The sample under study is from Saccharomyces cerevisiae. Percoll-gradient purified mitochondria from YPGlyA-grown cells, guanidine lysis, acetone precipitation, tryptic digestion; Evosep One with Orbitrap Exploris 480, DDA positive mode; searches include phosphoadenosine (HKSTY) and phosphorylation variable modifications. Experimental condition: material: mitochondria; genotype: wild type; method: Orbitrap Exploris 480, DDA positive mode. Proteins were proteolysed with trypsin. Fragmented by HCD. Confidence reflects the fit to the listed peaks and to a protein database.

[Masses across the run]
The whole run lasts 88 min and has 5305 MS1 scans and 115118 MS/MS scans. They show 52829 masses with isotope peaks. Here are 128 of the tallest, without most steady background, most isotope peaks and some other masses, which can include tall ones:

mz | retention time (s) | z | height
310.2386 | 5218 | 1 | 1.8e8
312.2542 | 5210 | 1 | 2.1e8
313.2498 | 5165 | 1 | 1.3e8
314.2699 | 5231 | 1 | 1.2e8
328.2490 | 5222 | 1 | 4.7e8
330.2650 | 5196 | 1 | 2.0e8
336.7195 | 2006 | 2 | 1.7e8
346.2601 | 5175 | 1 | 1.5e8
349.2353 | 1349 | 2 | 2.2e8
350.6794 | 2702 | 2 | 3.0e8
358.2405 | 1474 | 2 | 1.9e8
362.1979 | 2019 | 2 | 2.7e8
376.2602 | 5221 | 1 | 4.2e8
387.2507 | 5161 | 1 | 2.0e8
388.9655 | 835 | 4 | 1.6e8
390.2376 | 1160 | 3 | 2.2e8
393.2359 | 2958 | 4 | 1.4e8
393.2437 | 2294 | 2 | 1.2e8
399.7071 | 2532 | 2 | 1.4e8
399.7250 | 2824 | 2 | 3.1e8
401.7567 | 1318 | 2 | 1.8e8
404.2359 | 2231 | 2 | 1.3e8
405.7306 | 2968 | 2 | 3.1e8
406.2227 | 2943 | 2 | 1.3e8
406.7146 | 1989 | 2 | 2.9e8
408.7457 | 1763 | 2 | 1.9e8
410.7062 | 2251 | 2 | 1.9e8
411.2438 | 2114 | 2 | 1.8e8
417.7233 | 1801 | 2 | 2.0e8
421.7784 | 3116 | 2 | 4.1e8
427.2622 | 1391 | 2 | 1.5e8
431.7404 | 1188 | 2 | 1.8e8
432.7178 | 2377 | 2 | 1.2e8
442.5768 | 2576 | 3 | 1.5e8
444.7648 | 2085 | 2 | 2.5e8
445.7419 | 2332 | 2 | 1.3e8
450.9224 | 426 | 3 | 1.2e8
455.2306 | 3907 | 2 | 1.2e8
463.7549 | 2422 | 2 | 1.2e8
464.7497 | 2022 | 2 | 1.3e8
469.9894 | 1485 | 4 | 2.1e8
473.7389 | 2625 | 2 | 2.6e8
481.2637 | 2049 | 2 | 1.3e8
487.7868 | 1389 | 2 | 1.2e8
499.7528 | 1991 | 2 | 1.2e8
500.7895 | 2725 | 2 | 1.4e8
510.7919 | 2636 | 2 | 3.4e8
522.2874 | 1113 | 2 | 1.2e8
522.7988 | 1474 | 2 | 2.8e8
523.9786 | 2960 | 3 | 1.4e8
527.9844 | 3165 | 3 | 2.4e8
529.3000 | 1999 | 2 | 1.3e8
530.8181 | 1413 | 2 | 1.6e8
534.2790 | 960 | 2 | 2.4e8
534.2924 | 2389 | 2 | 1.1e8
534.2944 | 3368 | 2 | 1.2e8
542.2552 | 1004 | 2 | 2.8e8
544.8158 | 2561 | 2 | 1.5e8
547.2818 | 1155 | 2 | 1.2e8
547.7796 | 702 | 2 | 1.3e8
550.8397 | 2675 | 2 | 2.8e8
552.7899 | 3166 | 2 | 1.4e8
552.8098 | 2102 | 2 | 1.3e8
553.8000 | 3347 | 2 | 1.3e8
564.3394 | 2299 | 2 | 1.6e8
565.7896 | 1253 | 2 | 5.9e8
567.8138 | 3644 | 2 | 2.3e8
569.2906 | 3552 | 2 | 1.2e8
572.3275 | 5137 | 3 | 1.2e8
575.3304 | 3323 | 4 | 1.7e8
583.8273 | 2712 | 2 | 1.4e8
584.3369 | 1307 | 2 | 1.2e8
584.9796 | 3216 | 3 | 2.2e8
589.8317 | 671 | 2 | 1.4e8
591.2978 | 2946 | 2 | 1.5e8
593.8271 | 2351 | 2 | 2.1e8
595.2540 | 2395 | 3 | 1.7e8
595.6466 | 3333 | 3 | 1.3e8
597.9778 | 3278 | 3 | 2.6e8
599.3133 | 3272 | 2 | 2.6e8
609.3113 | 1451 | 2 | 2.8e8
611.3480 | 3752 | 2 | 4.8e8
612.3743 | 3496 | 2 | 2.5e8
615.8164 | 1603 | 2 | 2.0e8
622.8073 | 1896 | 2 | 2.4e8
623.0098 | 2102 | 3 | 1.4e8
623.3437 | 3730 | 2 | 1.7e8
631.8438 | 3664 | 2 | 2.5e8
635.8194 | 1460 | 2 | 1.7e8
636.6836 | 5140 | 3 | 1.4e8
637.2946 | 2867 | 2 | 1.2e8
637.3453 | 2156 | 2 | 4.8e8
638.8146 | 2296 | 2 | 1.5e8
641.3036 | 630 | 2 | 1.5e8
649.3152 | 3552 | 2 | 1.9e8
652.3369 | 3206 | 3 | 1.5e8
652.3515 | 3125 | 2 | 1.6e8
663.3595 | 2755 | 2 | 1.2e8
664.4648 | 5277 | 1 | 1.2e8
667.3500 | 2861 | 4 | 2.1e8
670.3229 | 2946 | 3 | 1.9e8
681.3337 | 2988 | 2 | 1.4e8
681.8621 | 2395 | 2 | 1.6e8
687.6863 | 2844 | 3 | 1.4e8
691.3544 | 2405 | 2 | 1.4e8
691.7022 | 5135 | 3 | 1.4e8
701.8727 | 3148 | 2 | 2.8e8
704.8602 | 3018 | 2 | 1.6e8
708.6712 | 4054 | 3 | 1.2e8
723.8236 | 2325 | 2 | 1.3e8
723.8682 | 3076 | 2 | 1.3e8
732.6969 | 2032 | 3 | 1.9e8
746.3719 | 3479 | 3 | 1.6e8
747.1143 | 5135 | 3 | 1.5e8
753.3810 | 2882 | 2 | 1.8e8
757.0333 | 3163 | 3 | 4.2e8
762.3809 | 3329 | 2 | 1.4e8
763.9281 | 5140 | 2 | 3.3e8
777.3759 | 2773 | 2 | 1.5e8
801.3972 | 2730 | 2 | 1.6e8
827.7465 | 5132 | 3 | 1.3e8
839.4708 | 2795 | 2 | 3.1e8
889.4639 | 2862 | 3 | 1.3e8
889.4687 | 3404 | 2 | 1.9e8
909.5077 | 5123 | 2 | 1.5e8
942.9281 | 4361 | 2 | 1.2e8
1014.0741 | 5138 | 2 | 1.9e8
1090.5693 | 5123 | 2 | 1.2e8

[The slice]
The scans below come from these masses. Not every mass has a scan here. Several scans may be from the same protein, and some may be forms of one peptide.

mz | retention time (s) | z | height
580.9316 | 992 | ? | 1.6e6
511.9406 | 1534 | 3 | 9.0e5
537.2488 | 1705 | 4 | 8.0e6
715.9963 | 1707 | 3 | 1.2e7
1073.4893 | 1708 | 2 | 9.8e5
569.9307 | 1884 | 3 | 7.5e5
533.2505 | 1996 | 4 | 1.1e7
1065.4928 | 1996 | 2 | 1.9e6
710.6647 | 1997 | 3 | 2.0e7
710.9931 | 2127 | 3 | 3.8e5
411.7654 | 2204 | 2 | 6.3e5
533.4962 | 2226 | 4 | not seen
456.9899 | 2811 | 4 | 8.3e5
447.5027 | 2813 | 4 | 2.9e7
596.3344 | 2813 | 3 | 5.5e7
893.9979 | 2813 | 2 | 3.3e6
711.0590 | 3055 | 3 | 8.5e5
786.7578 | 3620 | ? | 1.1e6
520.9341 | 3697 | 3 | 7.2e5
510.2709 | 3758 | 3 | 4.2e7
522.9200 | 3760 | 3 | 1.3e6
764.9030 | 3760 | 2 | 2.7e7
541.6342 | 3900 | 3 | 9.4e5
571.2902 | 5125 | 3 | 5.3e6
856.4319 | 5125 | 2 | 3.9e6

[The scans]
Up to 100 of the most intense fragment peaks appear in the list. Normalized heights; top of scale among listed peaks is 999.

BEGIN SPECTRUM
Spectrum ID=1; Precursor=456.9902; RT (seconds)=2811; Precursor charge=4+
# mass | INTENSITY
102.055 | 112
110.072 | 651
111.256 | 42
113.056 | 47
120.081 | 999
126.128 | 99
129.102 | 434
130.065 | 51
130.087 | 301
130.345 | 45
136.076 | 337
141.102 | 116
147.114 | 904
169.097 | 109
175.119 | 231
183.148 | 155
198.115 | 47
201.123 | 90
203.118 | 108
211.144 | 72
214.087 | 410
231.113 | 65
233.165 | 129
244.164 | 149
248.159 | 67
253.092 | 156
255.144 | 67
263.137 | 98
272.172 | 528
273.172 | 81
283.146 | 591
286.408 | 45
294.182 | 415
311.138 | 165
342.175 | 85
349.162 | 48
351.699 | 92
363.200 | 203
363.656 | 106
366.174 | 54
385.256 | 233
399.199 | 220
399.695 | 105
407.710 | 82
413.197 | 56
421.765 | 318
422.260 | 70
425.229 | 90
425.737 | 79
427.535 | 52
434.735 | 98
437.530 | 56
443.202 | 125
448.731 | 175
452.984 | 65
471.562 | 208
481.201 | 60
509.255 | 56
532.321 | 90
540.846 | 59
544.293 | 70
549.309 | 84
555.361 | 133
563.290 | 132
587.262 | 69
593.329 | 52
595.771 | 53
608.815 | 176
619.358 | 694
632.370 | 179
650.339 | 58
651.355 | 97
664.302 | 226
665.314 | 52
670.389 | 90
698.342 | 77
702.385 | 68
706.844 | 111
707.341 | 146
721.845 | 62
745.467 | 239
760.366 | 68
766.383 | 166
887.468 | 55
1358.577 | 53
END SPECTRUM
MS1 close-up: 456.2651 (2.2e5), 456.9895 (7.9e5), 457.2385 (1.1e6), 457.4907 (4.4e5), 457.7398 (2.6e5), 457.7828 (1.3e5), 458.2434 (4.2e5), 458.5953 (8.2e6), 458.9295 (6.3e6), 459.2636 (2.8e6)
Peak labels:
- y1 +R, 175.119
- y2 +P, 272.172
- y3 +L, 385.256
- y5 +GI, 555.361
- y11++, 608.815
- y15+++, 563.290
- b2 +HD, 253.092
- b3 +L, 366.174
- b4 +D, 481.201
- b10++, 587.262
- b12++ +PG, 664.302
- b12+++, 443.202
- y2-NH3, 255.144
- Imm-H, 110.072
Putative peptide: HDLDKEINLGPGILPR + a calcium ion in place of two protons (+37.947 Da) (site open)
Posterior probability: 90%
Next best: none in contention
Source protein: 2-oxoglutarate dehydrogenase, mitochondrial (KGD1, P20967)

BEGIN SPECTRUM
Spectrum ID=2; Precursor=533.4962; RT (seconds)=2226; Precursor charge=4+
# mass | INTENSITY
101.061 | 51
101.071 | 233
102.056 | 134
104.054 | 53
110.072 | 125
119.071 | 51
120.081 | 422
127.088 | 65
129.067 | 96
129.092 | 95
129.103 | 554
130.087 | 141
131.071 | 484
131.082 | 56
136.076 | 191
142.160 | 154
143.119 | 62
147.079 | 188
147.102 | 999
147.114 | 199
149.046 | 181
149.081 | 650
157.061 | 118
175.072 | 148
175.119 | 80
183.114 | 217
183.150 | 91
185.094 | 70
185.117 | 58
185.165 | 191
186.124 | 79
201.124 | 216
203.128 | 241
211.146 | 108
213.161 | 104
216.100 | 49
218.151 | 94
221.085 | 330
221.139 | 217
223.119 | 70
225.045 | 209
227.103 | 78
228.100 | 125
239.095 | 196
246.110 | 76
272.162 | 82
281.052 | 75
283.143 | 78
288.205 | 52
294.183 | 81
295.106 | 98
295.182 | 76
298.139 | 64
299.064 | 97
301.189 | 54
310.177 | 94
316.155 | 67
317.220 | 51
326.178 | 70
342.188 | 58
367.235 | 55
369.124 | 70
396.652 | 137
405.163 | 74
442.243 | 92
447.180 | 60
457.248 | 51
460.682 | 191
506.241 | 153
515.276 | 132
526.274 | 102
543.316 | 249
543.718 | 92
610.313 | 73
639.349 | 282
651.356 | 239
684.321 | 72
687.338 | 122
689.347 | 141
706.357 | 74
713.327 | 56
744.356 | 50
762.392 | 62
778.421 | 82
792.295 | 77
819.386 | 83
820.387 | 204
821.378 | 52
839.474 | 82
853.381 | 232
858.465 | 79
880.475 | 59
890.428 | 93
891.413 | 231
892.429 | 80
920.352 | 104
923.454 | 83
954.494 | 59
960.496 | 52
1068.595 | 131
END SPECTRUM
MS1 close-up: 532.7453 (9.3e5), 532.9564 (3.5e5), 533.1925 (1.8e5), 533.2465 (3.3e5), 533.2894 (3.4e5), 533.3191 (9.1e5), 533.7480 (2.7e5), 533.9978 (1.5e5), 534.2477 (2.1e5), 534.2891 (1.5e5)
Peak labels:
- y1 +K, 147.114
- y2 +Y, 310.177
- y5 +PLM, 651.356
- y5++, 326.178
- y7 +TQ, 880.475
- b4, 447.180
- b7 +ETD, 792.295
- b7++, 396.652
- b8 +Q, 920.352
- b8++, 460.682
- y1-H2O, 129.103
- y1-NH3, 130.087
- y2-NH3++, 147.079
- y6-NH3, 762.392
- y15-H2O++, 891.413
- b10-H2O++, 543.718
- Imm-Q, 101.071
- Imm-E, 102.056
- Imm-M, 104.054
- Imm-H, 110.072
- Imm-F, 120.081
- Imm-Y, 136.076
Putative peptide: HGHN[Deamidated]ETDQPSFTQPLMYK
Posterior probability: 80%
Next best: other [20%]
Source protein: 2-oxoglutarate dehydrogenase, mitochondrial (KGD1, P20967), if the peptide is right

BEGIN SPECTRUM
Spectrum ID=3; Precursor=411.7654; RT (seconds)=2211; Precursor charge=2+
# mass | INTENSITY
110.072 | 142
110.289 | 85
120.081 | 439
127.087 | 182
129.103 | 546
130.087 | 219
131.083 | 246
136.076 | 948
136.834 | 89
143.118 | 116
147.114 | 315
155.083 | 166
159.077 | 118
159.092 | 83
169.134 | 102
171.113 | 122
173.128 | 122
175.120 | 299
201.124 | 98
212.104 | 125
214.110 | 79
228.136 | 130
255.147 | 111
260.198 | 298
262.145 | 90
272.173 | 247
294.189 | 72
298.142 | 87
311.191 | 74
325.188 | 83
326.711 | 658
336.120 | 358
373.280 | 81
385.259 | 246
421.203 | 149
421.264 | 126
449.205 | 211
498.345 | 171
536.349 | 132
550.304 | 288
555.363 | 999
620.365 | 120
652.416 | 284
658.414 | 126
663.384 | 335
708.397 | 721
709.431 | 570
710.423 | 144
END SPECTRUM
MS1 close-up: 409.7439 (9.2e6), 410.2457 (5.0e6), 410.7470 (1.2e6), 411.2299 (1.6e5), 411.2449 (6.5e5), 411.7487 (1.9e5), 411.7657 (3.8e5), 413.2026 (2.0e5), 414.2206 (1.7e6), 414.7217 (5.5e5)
Relative to scan 1, this peptide measures about 1002.42 Da lighter. Recurring here: that scan's y1, y2, y3 and y5.
Peak labels:
- y1 +R, 175.120
- y2 +P, 272.173
- y3 +L, 385.259
- y4 +I, 498.345
- y5 +G, 555.363
- y6 +P, 652.416
- y6++, 326.711
- y7 +G, 709.431
- b2 +LG, 171.113
- b4 +PG, 325.188
- y2-NH3, 255.147
- a2, 143.118
- int. GPG, 212.104
Putative peptide: LGPGILPR
Posterior probability: 99%
Next best: none in contention
Source protein: 2-oxoglutarate dehydrogenase, mitochondrial (KGD1, P20967)

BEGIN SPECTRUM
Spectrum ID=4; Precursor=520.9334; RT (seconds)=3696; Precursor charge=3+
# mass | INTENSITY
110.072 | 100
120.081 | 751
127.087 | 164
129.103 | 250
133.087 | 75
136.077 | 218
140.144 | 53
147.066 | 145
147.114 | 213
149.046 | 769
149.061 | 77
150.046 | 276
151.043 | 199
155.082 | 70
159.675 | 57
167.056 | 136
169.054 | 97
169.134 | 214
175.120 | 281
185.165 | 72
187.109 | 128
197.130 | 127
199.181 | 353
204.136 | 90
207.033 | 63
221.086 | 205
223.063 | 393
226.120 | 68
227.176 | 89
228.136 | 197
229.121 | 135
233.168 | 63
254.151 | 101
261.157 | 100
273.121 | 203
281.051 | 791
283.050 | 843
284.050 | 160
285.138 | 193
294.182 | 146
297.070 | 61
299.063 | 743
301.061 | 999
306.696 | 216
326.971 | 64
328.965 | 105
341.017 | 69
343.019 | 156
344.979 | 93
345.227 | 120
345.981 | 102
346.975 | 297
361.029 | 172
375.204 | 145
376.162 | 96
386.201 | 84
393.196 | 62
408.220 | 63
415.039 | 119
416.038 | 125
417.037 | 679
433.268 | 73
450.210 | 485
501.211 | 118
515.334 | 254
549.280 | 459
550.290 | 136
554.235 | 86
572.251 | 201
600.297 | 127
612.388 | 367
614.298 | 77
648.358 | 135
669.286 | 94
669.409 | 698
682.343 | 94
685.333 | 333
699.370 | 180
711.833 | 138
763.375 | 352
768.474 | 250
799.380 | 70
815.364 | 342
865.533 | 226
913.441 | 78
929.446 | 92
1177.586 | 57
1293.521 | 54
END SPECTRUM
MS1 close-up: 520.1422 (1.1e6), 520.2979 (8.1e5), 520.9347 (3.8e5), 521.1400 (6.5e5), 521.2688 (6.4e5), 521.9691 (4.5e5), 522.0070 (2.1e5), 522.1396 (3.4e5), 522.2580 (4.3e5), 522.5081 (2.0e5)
Peak labels:
- y1 +R, 175.120
- y2 +W[Dioxidation], 393.196
- y3 +G, 450.210
- y4 +V, 549.280
- y5 +V, 648.358
- y6 +D, 763.375
- b2 +FH, 285.138
- b4 +TD, 501.211
- b5 +A, 572.251
- b6 +I, 685.333
- b8 +ID, 913.441
- y2-NH3, 376.162
- b5-H2O, 554.235
- Imm-H, 110.072
- Imm-F, 120.081
Putative peptide: FHTDAIIDVVGW[Dioxidation]R
Posterior probability: 90%
Next best: none in contention
Source protein: 2-oxoglutarate dehydrogenase, mitochondrial (KGD1, P20967)

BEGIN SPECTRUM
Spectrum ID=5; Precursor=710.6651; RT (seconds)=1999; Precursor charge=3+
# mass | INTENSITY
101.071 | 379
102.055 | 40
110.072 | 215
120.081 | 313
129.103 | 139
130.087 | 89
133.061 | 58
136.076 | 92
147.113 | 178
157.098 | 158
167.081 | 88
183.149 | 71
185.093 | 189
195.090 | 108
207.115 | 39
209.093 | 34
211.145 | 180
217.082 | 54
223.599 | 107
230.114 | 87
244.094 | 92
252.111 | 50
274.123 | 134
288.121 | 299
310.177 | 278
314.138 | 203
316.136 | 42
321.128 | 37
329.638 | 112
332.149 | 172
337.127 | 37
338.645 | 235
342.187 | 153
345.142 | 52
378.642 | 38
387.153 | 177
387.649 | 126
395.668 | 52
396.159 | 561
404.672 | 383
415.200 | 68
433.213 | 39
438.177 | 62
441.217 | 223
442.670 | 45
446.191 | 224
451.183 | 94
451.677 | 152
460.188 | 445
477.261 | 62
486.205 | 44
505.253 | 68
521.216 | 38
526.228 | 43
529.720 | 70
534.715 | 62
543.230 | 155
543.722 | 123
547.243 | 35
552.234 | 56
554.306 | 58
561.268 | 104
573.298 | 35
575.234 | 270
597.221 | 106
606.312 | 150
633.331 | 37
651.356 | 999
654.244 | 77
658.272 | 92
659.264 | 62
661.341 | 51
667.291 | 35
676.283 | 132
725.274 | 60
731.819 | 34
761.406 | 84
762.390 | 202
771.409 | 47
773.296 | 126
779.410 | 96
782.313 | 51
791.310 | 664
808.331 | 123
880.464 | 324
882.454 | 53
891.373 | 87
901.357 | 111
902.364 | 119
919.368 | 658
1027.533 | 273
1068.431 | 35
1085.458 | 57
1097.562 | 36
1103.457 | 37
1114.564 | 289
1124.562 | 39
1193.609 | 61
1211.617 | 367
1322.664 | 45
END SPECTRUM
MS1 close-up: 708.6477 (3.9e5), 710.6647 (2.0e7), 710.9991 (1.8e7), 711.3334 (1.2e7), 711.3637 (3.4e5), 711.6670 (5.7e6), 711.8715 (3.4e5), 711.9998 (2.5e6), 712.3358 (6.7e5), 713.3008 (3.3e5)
Peak labels:
- y1 +K, 147.113
- y2 +Y, 310.177
- y3 +M, 441.217
- y4 +L, 554.306
- y5 +P, 651.356
- y6 +Q, 779.410
- y7 +T, 880.464
- y8 +F, 1027.533
- y9 +S, 1114.564
- y10 +P, 1211.617
- y10++, 606.312
- b2 +HG, 195.090
- b3 +H, 332.149
- b4 +N, 446.191
- b4++, 223.599
- b5 +E, 575.234
- b5++, 288.121
- b6 +T, 676.283
- b6++, 338.645
- b7 +D, 791.310
- b7++, 396.159
- b8 +Q, 919.368
- b8++, 460.188
- b10 +PS, 1103.457
- b10++, 552.234
- y1-H2O, 129.103
- y1-NH3, 130.087
- y6-NH3, 762.390
- y10-H2O, 1193.609
- y11-H2O++, 661.341
- b3-H2O, 314.138
- b6-H2O, 658.272
- b6-H2O++, 329.638
- b7-H2O, 773.296
- b7-H2O++, 387.153
- b7-NH3++, 387.649
- b8-H2O, 901.357
- b8-H2O++, 451.183
- b8-NH3++, 451.677
- b10-H2O++, 543.230
- b10-NH3++, 543.722
- a5, 547.243
- a8, 891.373
- int. PS-CO, 157.098
- int. PS-H2O, 167.081
- int. PL-CO, 183.149
- int. PS, 185.093
- int. PL, 211.145
- int. TD, 217.082
- int. TQ, 230.114
- int. NE, 244.094
- int. HN, 252.111
- int. PLM, 342.187
- int. NET, 345.142
- int. PSFT, 433.213
- int. GHNE, 438.177
- int. PLMY, 505.253
- int. PSFTQ, 561.268
- Imm-Q, 101.071
- Imm-E, 102.055
- Imm-H, 110.072
- Imm-F, 120.081
- Imm-Y, 136.076
- b8-H2O 13C, 902.364
Putative peptide: HGHNETDQPSFTQPLMYK
Posterior probability: 99%
Next best: none in contention
Source protein: 2-oxoglutarate dehydrogenase, mitochondrial (KGD1, P20967)

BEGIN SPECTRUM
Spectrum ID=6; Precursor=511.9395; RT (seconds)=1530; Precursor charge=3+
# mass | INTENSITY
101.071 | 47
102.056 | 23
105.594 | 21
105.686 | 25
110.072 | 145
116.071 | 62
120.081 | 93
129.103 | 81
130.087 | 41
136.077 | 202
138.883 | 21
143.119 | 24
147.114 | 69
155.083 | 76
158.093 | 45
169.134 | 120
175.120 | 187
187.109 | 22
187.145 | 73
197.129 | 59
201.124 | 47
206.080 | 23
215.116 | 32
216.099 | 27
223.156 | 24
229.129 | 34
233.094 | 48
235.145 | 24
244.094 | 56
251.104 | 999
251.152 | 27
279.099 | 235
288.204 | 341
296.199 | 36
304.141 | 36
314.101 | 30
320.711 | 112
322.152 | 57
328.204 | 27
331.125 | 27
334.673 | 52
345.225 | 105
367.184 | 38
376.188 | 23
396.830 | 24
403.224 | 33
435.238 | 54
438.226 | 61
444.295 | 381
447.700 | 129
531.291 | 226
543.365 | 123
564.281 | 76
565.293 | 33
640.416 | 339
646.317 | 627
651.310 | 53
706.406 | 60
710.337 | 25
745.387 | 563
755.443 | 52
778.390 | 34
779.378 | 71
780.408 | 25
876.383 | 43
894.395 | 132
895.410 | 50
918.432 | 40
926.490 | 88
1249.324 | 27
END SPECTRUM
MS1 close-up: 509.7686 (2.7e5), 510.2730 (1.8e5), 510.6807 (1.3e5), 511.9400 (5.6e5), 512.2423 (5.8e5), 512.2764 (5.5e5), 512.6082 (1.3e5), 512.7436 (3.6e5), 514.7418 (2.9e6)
Peak labels:
- y1 +R, 175.120
- y3 +LG, 345.225
- y4 +V, 444.295
- y5 +V, 543.365
- y6 +P, 640.416
- y6++, 320.711
- y7 +D, 755.443
- b3 +PSH, 322.152
- b4 +L, 435.238
- b5 +E, 564.281
- b6 +S, 651.310
- b7 +Q, 779.378
- b8 +D, 894.395
- b8++, 447.700
- y1-NH3, 158.093
- y2-NH3, 215.116
- y3-NH3, 328.204
- b3-H2O, 304.141
- b8-H2O, 876.383
- int. PVV, 296.199
- int. SQD, 331.125
- Imm-Q, 101.071
- Imm-E, 102.056
- Imm-H, 110.072
Putative peptide: PSHLESQDPVVLGR
Posterior probability: 99%
Next best: none in contention
Source protein: 2-oxoglutarate dehydrogenase, mitochondrial (KGD1, P20967)

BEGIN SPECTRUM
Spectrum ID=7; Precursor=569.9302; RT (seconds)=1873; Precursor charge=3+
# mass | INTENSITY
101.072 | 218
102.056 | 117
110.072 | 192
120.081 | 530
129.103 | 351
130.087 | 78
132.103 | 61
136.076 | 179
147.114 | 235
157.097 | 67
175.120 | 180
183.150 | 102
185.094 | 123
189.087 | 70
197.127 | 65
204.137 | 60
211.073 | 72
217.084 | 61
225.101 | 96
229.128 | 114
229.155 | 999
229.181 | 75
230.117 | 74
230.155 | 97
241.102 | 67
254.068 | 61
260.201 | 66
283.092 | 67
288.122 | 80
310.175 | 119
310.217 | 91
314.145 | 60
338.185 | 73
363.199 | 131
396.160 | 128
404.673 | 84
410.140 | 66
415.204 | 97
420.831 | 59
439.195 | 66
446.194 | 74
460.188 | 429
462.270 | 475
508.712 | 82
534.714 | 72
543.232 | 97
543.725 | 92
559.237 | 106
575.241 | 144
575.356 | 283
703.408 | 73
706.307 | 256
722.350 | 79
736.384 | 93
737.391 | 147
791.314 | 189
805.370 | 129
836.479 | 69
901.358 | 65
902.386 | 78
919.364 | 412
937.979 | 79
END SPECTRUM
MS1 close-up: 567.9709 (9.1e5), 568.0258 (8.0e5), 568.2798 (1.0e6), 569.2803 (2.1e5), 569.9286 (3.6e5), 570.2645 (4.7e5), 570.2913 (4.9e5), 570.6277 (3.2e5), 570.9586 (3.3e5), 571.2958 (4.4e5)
Compared with scan 5, the neutral mass is about 422.20 Da lighter. The peaks in common include scan 5's b4, b5, b5++, b7, b7++, b8 and b8++. Moved by the same mass: that scan's y4 to 132.103 (y1 here), y5 to 229.155 (y2 here).
Peak labels:
- y1 +L, 132.103
- y2 +P, 229.155
- b4, 446.194
- b5 +E, 575.241
- b5++, 288.122
- b7 +TD, 791.314
- b7++, 396.160
- b8 +Q, 919.364
- b8++, 460.188
- b9++ +P, 508.712
- b8-H2O, 901.358
- b10-H2O++, 543.232
- b10-NH3++, 543.725
- Imm-Q, 101.072
- Imm-E, 102.056
- Imm-H, 110.072
- Imm-F, 120.081
Putative peptide: HGHNETDQPSFTQPL
Posterior probability: 99%
Next best: none in contention
Source protein: 2-oxoglutarate dehydrogenase, mitochondrial (KGD1, P20967)

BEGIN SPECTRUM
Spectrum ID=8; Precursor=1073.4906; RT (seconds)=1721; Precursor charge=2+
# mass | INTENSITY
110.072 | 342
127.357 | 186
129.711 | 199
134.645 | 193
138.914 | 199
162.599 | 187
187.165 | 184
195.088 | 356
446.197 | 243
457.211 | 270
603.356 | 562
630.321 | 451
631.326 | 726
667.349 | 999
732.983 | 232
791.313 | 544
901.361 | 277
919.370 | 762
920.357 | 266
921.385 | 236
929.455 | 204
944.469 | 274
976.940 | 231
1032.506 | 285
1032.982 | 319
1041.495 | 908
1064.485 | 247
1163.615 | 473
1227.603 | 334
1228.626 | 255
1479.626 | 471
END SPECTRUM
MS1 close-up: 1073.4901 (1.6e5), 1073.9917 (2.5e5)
Relative to scan 5, this peptide measures about 15.99 Da heavier. The peaks in common include that scan's b2, b4, b7 and b8. Moved by the same mass: that scan's y3 to 457.211, y5 to 667.349, y10 to 1227.603.
Peak labels:
- y3 +M[Oxidation]YK, 457.211
- y5 +PL, 667.349
- y10, 1227.603
- b2 +HG, 195.088
- b4 +HN, 446.197
- b7 +ETD, 791.313
- b8 +Q, 919.370
- b13, 1479.626
- y10-CH4SO, 1163.615
- b8-H2O, 901.361
- precursor-CH4SO++, 1041.495
- precursor-H2O++, 1064.485
- Imm-H, 110.072
Putative peptide: HGHNETDQPSFTQPLM[Oxidation]YK
Posterior probability: 90%
Next best: none in contention
Source protein: 2-oxoglutarate dehydrogenase, mitochondrial (KGD1, P20967)

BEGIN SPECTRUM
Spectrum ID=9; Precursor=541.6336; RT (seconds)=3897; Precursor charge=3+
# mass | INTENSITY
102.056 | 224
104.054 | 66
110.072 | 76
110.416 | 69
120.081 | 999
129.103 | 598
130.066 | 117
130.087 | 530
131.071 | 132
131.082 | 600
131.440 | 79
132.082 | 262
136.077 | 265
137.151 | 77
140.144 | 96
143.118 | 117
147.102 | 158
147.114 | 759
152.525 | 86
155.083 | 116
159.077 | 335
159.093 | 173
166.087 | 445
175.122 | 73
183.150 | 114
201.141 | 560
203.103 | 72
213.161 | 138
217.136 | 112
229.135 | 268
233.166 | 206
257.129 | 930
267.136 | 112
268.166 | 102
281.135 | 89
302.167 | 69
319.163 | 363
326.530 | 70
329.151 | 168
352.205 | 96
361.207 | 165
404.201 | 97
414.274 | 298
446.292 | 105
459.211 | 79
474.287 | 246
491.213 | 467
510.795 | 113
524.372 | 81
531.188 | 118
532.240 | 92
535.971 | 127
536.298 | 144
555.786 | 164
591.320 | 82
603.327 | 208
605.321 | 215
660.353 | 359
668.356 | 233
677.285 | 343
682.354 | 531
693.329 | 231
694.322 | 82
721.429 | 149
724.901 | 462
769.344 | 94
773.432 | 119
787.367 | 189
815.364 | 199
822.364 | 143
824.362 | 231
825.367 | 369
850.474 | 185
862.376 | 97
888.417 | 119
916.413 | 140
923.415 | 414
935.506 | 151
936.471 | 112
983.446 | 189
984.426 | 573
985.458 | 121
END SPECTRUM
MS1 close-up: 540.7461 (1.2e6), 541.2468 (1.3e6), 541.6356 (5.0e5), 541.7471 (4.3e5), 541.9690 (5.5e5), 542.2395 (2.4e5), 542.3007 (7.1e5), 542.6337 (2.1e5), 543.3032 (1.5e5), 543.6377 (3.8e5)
Peak labels:
- y1 +K, 147.114
- y4 +PGI, 414.274
- y8, 850.474
- y10++ +GL, 510.795
- b3 +RFG, 361.207
- b4 +L, 474.287
- b5 +E, 603.327
- b5++, 302.167
- b6 +G, 660.353
- b7 +L, 773.432
- b10++ +E[Cation:Na]SV, 555.786
- b11++ +V, 605.321
- b13++ +PG, 682.354
- y1-H2O, 129.103
- y1-NH3, 130.087
- y14-H2O++, 724.901
- b4-NH3++, 229.135
- a4, 446.292
- precursor-NH3+++, 535.971
- int. PGI, 268.166
- Imm-E, 102.056
- Imm-F, 120.081
Putative peptide: RFGLEGLESVVPGIK plus a sodium ion in place of a proton (+21.982 Da), site not determined
Posterior probability: 90%
Next best: none in contention
Source protein: 2-oxoglutarate dehydrogenase, mitochondrial (KGD1, P20967)

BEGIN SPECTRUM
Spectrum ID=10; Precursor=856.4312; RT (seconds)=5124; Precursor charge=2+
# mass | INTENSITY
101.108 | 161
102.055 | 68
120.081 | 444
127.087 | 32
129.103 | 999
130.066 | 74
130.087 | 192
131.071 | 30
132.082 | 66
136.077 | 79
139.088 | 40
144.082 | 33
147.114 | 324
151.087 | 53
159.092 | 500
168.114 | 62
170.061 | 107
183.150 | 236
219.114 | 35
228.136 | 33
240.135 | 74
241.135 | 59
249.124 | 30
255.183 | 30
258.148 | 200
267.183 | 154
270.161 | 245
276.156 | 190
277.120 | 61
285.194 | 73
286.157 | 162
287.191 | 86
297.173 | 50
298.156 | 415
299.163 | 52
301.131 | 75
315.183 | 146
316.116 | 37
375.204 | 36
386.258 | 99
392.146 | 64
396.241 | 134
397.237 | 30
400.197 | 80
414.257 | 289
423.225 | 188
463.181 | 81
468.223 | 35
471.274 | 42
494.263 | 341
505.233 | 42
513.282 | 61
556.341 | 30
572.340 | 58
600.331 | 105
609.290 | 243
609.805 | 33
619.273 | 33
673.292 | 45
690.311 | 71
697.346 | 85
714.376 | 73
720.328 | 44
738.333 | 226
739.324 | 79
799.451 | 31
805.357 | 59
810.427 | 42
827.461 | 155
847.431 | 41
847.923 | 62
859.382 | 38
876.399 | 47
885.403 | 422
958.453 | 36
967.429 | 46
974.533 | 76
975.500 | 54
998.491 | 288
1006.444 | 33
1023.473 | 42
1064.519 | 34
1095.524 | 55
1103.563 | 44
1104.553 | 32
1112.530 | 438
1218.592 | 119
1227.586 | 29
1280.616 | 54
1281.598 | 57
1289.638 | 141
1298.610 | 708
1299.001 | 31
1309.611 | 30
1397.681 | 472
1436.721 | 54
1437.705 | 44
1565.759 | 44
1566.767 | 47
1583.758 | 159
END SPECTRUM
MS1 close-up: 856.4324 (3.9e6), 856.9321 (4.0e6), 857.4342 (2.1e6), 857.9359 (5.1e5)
Peak labels:
- y1 +K, 147.114
- y2 +E, 276.156
- y3 +F, 423.225
- y4 +A, 494.263
- y5 +D, 609.290
- y6 +E, 738.333
- y7 +F, 885.403
- y8 +L, 998.491
- y9 +N, 1112.530
- y10 +W, 1298.610
- y11 +V, 1397.681
- y12 +W, 1583.758
- b2 +KW, 315.183
- b4 +VW, 600.331
- b5 +N, 714.376
- b6 +L, 827.461
- b7 +F, 974.533
- b8 +E, 1103.563
- b9 +D, 1218.592
- b9++, 609.805
- b10 +A, 1289.638
- b12 +FE, 1565.759
- y1-H2O, 129.103
- y1-NH3, 130.087
- y2-H2O, 258.148
- y6-H2O, 720.328
- b2-H2O, 297.173
- b2-NH3, 298.156
- b3-H2O, 396.241
- b5-NH3, 697.346
- b6-NH3, 810.427
- a1, 101.108
- a2, 287.191
- a3, 386.258
- a4, 572.340
- precursor-H2O++, 847.431
- precursor-NH3++, 847.923
- int. AF, 219.114
- int. NL, 228.136
- int. FE-CO, 249.124
- int. FE, 277.120
- int. WV, 286.157
- int. WN, 301.131
- int. EDA, 316.116
- int. NLF, 375.204
- int. FED, 392.146
- int. VWN, 400.197
- int. FEDA, 463.181
- int. LFED, 505.233
- int. VWNL, 513.282
- Imm-E, 102.055
- Imm-F, 120.081
- Imm-W, 159.092
- b12 13C, 1566.767
Putative peptide: KWVWNLFEDAFEK
Posterior probability: 99%
Next best: none in contention
Source protein: 2-oxoglutarate dehydrogenase, mitochondrial (KGD1, P20967)

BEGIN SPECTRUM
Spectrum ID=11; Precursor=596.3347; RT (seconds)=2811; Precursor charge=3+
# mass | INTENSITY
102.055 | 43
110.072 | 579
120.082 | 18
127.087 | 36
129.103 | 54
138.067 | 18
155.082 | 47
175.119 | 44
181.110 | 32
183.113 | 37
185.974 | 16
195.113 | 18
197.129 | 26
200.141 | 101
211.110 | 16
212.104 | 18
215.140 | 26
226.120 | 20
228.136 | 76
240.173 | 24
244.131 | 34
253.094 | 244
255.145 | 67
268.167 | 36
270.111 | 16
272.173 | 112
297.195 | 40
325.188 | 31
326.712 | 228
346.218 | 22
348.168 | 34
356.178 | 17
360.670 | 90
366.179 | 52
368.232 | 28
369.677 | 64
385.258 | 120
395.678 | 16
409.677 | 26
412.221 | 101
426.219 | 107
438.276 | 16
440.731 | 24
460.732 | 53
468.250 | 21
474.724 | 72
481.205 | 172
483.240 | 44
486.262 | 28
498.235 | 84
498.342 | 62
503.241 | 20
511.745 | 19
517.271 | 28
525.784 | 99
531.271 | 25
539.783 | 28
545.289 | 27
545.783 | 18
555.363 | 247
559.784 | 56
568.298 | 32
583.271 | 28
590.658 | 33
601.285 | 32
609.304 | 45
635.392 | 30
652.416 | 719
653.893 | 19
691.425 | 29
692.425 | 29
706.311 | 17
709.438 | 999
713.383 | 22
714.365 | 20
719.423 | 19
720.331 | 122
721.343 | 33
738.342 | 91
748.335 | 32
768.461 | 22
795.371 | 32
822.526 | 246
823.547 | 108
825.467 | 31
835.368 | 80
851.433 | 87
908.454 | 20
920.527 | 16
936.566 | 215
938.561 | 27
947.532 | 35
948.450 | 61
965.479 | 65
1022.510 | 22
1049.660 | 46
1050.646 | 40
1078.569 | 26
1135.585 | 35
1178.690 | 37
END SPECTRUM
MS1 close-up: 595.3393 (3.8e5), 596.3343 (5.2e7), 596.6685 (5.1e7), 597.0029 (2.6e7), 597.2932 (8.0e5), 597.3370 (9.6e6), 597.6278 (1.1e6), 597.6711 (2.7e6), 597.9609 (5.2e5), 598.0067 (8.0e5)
Against scan 1, this peptide measures about 37.95 Da lighter. Recurring here: scan 1's b2, b3, b4, y1, y2, y3 and y5. Shifted by that mass, divided by the ion's charge: scan 1's b10++ to 568.298.
Peak labels:
- y1 +R, 175.119
- y2 +P, 272.173
- y3 +L, 385.258
- y4 +I, 498.342
- y5 +G, 555.363
- y6 +P, 652.416
- y6++, 326.712
- y7 +G, 709.438
- y8 +L, 822.526
- y9 +N, 936.566
- y10 +I, 1049.660
- y11 +E, 1178.690
- y12++ +K, 653.893
- y15++ +DLD, 825.467
- b2 +HD, 253.094
- b3 +L, 366.179
- b4 +D, 481.205
- b5 +K, 609.304
- b6 +E, 738.342
- b6++, 369.677
- b7 +I, 851.433
- b7++, 426.219
- b8 +N, 965.479
- b8++, 483.240
- b9++ +L, 539.783
- b10 +G, 1135.585
- b10++, 568.298
- y2-NH3, 255.145
- y3-NH3, 368.232
- y6-NH3, 635.392
- b3-H2O, 348.168
- b6-H2O, 720.331
- b6-H2O++, 360.670
- b8-NH3, 948.450
- b8-NH3++, 474.724
- b9-NH3++, 531.271
- b10-NH3++, 559.784
- precursor-NH3+++, 590.658
- int. GP-CO, 127.087
- int. GP, 155.082
- int. IN-CO, 200.141
- int. GPG, 212.104
- int. IN, 228.136
- int. DK, 244.131
- int. LGP, 268.167
- int. LGPG, 325.188
- Imm-E, 102.055
- Imm-H, 110.072
Putative peptide: HDLDKEINLGPGILPR
Posterior probability: 99%
Next best: none in contention
Source protein: 2-oxoglutarate dehydrogenase, mitochondrial (KGD1, P20967)

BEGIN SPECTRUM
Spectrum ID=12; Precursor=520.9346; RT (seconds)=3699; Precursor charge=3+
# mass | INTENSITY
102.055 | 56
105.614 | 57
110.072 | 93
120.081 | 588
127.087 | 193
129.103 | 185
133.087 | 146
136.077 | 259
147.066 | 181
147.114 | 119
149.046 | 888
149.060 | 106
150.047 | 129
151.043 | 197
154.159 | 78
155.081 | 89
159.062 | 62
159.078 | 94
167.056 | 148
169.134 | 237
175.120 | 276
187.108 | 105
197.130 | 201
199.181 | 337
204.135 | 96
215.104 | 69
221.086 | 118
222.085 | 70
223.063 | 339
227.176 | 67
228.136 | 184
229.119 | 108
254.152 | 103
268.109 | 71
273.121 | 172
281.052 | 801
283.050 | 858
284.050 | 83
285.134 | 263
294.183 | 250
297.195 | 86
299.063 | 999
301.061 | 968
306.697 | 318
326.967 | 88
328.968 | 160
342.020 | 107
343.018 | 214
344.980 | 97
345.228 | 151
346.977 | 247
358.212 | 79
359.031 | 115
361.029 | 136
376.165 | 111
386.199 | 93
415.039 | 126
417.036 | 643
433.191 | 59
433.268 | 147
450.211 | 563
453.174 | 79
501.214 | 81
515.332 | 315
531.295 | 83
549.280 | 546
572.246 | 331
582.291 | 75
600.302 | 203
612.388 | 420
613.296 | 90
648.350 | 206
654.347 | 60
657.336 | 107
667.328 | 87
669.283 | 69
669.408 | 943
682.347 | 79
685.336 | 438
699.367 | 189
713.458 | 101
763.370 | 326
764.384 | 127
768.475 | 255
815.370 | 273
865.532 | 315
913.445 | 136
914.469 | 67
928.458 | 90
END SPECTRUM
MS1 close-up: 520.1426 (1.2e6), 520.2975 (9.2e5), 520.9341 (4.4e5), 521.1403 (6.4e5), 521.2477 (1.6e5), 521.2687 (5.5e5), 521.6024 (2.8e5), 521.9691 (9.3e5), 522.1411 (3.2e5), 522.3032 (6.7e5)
Same precursor as scan 4 and at about the same time. Recurring here: scan 4's b5, b6, b8, y1, y3, y4, y5 and y6.
Peak labels:
- y1 +R, 175.120
- y3 +GW[Dioxidation], 450.211
- y4 +V, 549.280
- y5 +V, 648.350
- y6 +D, 763.370
- b2 +FH, 285.134
- b4 +TD, 501.214
- b5 +A, 572.246
- b6 +I, 685.336
- b8 +ID, 913.445
- y2-NH3, 376.165
- y3-NH3, 433.191
- b6-H2O, 667.328
- a6, 657.336
- Imm-H, 110.072
- Imm-F, 120.081
Putative peptide: FHTDAIIDVVGW[Dioxidation]R
Posterior probability: 90%
Next best: none in contention
Source protein: 2-oxoglutarate dehydrogenase, mitochondrial (KGD1, P20967)

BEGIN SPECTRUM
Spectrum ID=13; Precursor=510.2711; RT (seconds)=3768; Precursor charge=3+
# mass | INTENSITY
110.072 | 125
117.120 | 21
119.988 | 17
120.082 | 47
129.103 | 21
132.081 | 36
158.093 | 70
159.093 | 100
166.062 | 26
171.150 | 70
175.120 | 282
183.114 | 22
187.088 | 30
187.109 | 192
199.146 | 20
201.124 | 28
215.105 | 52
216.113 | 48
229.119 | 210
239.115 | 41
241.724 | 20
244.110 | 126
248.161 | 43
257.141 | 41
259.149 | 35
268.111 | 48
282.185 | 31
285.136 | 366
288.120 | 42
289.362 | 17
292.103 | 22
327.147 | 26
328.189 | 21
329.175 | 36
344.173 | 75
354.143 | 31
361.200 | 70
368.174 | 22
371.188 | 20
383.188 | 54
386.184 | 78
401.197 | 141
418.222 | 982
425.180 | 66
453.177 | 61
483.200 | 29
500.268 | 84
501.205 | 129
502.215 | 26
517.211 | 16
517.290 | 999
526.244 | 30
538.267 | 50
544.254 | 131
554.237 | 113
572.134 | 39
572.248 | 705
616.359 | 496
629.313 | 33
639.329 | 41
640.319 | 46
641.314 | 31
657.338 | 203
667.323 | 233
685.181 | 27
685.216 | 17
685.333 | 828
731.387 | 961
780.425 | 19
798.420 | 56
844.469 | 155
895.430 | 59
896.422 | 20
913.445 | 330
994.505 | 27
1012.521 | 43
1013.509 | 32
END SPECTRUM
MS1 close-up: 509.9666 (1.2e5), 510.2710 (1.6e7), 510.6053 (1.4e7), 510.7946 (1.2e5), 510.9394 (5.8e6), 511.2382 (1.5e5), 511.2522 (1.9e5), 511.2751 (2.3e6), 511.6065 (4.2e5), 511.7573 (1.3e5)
Compared with scan 4, this peptide measures about 31.99 Da lighter. Shared peaks include that scan's b2, b5, b6, b8 and y1. Shifted by that mass: that scan's y2 to 361.200, y3 to 418.222, y4 to 517.290, y5 to 616.359, y6 to 731.387.
Peak labels:
- y1 +R, 175.120
- y2 +W, 361.200
- y3 +G, 418.222
- y4 +V, 517.290
- y4++, 259.149
- y5 +V, 616.359
- y6 +D, 731.387
- y7 +I, 844.469
- b2 +FH, 285.136
- b3 +T, 386.184
- b5 +DA, 572.248
- b6 +I, 685.333
- b7 +I, 798.420
- b8 +D, 913.445
- b9 +V, 1012.521
- y1-NH3, 158.093
- y2-NH3, 344.173
- y3-NH3, 401.197
- y4-NH3, 500.268
- b3-H2O, 368.174
- b4-H2O, 483.200
- b5-H2O, 554.237
- b6-H2O, 667.323
- b8-H2O, 895.430
- b9-H2O, 994.505
- a2, 257.141
- a5, 544.254
- a6, 657.338
- int. VV-CO, 171.150
- int. DV-CO, 187.109
- int. VV, 199.146
- int. ID-CO, 201.124
- int. DV, 215.105
- int. GW-CO, 216.113
- int. ID, 229.119
- int. HT, 239.115
- int. GW, 244.110
- int. TDA, 288.120
- int. IDV, 328.189
- int. HTD, 354.143
- int. HTDA, 425.180
- Imm-H, 110.072
- Imm-F, 120.082
- Imm-W, 159.093
Putative peptide: FHTDAIIDVVGWR
Posterior probability: 99%
Next best: none in contention
Source protein: 2-oxoglutarate dehydrogenase, mitochondrial (KGD1, P20967)

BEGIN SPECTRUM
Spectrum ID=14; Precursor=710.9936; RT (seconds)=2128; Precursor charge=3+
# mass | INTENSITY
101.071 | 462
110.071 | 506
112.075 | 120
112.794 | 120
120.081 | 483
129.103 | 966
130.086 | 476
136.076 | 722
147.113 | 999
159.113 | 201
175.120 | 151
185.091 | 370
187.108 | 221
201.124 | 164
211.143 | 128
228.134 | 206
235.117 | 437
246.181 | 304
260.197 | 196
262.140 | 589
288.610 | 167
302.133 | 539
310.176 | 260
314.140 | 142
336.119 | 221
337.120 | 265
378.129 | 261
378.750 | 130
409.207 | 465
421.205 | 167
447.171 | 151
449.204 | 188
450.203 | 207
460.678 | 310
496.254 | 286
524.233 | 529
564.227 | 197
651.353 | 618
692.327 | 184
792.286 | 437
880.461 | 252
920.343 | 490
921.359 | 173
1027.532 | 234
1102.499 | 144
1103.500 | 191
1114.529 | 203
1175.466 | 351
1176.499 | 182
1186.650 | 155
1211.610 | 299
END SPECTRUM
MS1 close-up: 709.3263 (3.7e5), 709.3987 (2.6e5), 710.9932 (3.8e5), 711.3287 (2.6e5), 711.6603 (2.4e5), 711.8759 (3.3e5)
Relative to scan 5, this peptide measures about 0.99 Da heavier. The peaks in common include scan 5's y1, y2, y5, y7, y8 and y10. Shifted by that mass, divided by the ion's charge: that scan's b4 to 447.171, b5++ to 288.610, b7 to 792.286, b8 to 920.343, b8++ to 460.678.
Peak labels:
- y1 +K, 147.113
- y2 +Y, 310.176
- y5 +PLM, 651.353
- y7 +TQ, 880.461
- y8 +F, 1027.532
- y10 +PS, 1211.610
- b4, 447.171
- b5++ +E, 288.610
- b7 +TD, 792.286
- b8 +Q, 920.343
- b8++, 460.678
- y1-H2O, 129.103
- y1-NH3, 130.086
- b3-H2O, 314.140
- int. PS, 185.091
- int. PL, 211.143
- Imm-Q, 101.071
- Imm-H, 110.071
- Imm-F, 120.081
- Imm-Y, 136.076
Putative peptide: HGHN[Deamidated]ETDQPSFTQPLMYK
Posterior probability: 95%
Next best: none in contention
Source protein: 2-oxoglutarate dehydrogenase, mitochondrial (KGD1, P20967)

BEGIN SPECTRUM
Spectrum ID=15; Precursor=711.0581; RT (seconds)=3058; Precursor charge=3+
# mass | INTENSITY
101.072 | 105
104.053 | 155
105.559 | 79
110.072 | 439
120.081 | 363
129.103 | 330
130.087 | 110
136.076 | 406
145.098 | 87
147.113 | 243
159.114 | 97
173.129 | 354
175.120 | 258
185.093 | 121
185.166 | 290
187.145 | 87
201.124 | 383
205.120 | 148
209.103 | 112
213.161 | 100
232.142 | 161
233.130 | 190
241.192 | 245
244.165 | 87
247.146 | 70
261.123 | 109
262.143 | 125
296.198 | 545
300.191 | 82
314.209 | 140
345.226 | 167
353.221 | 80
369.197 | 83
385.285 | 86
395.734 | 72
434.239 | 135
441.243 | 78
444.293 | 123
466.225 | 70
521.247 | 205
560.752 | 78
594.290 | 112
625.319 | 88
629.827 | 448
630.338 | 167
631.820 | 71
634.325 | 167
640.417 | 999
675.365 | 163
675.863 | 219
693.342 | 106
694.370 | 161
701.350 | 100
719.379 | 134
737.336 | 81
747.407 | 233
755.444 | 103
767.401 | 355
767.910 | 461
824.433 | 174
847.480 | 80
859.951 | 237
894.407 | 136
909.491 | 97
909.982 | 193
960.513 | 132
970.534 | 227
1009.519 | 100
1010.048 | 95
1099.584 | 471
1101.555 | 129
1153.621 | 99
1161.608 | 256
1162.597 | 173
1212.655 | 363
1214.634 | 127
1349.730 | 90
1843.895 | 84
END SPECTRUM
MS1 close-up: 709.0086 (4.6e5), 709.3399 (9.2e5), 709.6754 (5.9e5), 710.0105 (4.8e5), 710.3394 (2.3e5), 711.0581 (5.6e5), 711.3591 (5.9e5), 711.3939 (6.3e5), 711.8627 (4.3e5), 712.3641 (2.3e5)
Relative to scan 6, this peptide measures about 597.36 Da heavier. Recurring here: that scan's y1, y3, y4, y6 and y7.
Peak labels:
- y1 +R, 175.120
- y2 +G, 232.142
- y3 +L, 345.226
- y4 +V, 444.293
- y6 +PV, 640.417
- y7 +D, 755.444
- y9 +SQ, 970.534
- y10 +E, 1099.584
- y11 +L, 1212.655
- y12 +H, 1349.730
- y12++, 675.365
- y14++ +PS, 767.401
- y15++ +N, 824.433
- y16++ +A, 859.951
- y17++ +V, 909.491
- y19++ +SL, 1009.519
- b2 +LS, 201.124
- b3 +L, 314.209
- b11, 1161.608
- b3-H2O, 296.198
- a2, 173.129
- int. PS, 185.093
- int. LV-CO, 185.166
- int. LV, 213.161
- int. SLV, 300.191
- Imm-Q, 101.072
- Imm-H, 110.072
- y12++ 13C, 675.863
Putative peptide: LSLVANPSHLESQDPVVLGR
Posterior probability: 99%
Next best: none in contention
Source protein: 2-oxoglutarate dehydrogenase, mitochondrial (KGD1, P20967)

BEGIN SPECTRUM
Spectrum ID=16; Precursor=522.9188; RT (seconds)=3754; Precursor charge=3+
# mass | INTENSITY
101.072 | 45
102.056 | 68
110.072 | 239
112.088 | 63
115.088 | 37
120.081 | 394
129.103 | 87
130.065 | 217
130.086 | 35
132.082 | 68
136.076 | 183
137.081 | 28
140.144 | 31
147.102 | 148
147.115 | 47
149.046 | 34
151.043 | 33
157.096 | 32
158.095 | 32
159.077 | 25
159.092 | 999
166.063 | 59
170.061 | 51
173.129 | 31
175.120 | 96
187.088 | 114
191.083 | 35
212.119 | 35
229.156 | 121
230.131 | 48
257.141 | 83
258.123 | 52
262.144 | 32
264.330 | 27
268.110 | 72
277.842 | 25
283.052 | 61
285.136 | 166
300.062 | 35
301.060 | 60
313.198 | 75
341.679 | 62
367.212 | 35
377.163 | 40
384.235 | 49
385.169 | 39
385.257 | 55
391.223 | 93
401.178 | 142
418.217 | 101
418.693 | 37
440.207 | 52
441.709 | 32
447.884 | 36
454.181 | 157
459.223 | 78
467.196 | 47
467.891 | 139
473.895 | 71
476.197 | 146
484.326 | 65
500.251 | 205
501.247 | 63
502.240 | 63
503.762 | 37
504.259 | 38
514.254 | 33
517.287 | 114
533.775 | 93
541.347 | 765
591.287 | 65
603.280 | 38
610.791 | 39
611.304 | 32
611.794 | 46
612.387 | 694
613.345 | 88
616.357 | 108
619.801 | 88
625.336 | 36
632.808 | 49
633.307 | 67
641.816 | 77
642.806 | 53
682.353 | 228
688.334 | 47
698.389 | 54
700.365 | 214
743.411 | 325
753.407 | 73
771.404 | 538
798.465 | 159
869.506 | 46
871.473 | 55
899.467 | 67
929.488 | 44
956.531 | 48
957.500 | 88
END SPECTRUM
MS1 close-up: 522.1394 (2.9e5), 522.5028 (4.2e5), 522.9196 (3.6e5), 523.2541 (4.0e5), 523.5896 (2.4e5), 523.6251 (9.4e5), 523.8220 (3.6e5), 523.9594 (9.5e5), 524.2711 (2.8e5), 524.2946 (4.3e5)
Against scan 13, the neutral mass is about 37.94 Da heavier. Recurring here: that scan's b2, y1, y3, y4 and y5.
Peak labels:
- y1 +R, 175.120
- y3 +GW, 418.217
- y4 +V, 517.287
- y5 +V, 616.357
- y6++ +D[Cation:Ca], 385.169
- y7++ +I, 441.709
- y9++ +AI, 533.775
- y10++ +D, 591.287
- y11++ +T, 641.816
- y12+++ +H, 473.895
- b2 +FH, 285.136
- b8++, 476.197
- y1-NH3, 158.095
- y11-H2O++, 632.808
- y11-NH3++, 633.307
- b8-H2O++, 467.196
- a2, 257.141
- Imm-H, 110.072
- Imm-R-NH3, 112.088
- Imm-F, 120.081
- Imm-W, 159.092
Putative peptide: FHTDAIIDVVGWR plus a calcium ion in place of two protons (+37.947 Da), site not determined
Posterior probability: 70%
Next best: other [30%]
Source protein: 2-oxoglutarate dehydrogenase, mitochondrial (KGD1, P20967), if the peptide is right

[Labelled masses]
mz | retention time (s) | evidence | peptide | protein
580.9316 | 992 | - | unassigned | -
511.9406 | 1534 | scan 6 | PSHLESQDPVVLGR | KGD1
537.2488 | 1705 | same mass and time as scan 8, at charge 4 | HGHNETDQPSFTQPLM[Oxidation]YK | KGD1
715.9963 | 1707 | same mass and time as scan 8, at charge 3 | HGHNETDQPSFTQPLM[Oxidation]YK | KGD1
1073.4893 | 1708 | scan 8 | HGHNETDQPSFTQPLM[Oxidation]YK | KGD1
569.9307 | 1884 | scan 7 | HGHNETDQPSFTQPL | KGD1
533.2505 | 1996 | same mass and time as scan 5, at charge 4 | HGHNETDQPSFTQPLMYK | KGD1
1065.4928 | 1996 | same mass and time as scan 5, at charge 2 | HGHNETDQPSFTQPLMYK | KGD1
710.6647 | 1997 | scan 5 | HGHNETDQPSFTQPLMYK | KGD1
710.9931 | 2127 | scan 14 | HGHN[Deamidated]ETDQPSFTQPLMYK | KGD1
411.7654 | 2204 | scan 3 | LGPGILPR | KGD1
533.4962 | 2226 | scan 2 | HGHN[Deamidated]ETDQPSFTQPLMYK (uncertain) | KGD1, if the peptide is right
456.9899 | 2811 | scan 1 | HDLDKEINLGPGILPR + a calcium ion in place of two protons (+37.947 Da) (site open) | KGD1
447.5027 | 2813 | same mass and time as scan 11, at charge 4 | HDLDKEINLGPGILPR | KGD1
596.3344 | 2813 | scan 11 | HDLDKEINLGPGILPR | KGD1
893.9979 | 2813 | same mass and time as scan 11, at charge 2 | HDLDKEINLGPGILPR | KGD1
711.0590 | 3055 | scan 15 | LSLVANPSHLESQDPVVLGR | KGD1
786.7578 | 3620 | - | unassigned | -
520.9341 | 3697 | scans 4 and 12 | FHTDAIIDVVGW[Dioxidation]R | KGD1
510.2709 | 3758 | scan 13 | FHTDAIIDVVGWR | KGD1
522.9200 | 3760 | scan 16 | FHTDAIIDVVGWR + a calcium ion in place of two protons (+37.947 Da) (site open) (uncertain) | KGD1, if the peptide is right
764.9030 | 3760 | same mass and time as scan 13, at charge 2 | FHTDAIIDVVGWR | KGD1
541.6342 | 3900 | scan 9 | RFGLEGLESVVPGIK + a sodium ion in place of a proton (+21.982 Da) (site open) | KGD1
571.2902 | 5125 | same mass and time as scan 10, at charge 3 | KWVWNLFEDAFEK | KGD1
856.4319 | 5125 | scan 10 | KWVWNLFEDAFEK | KGD1

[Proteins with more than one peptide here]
- Scans 1, 3, 4, 5, 6, 7, 8, 9, 10, 11, 12, 13, 14 and 15: 9 peptides of 2-oxoglutarate dehydrogenase, mitochondrial (KGD1, P20967). These scans cover residues 171-186, 271-285, 362-381, 492-504, 506-523 and 555-567 of its 1014 residues. Scans 2 and 16 may belong here too.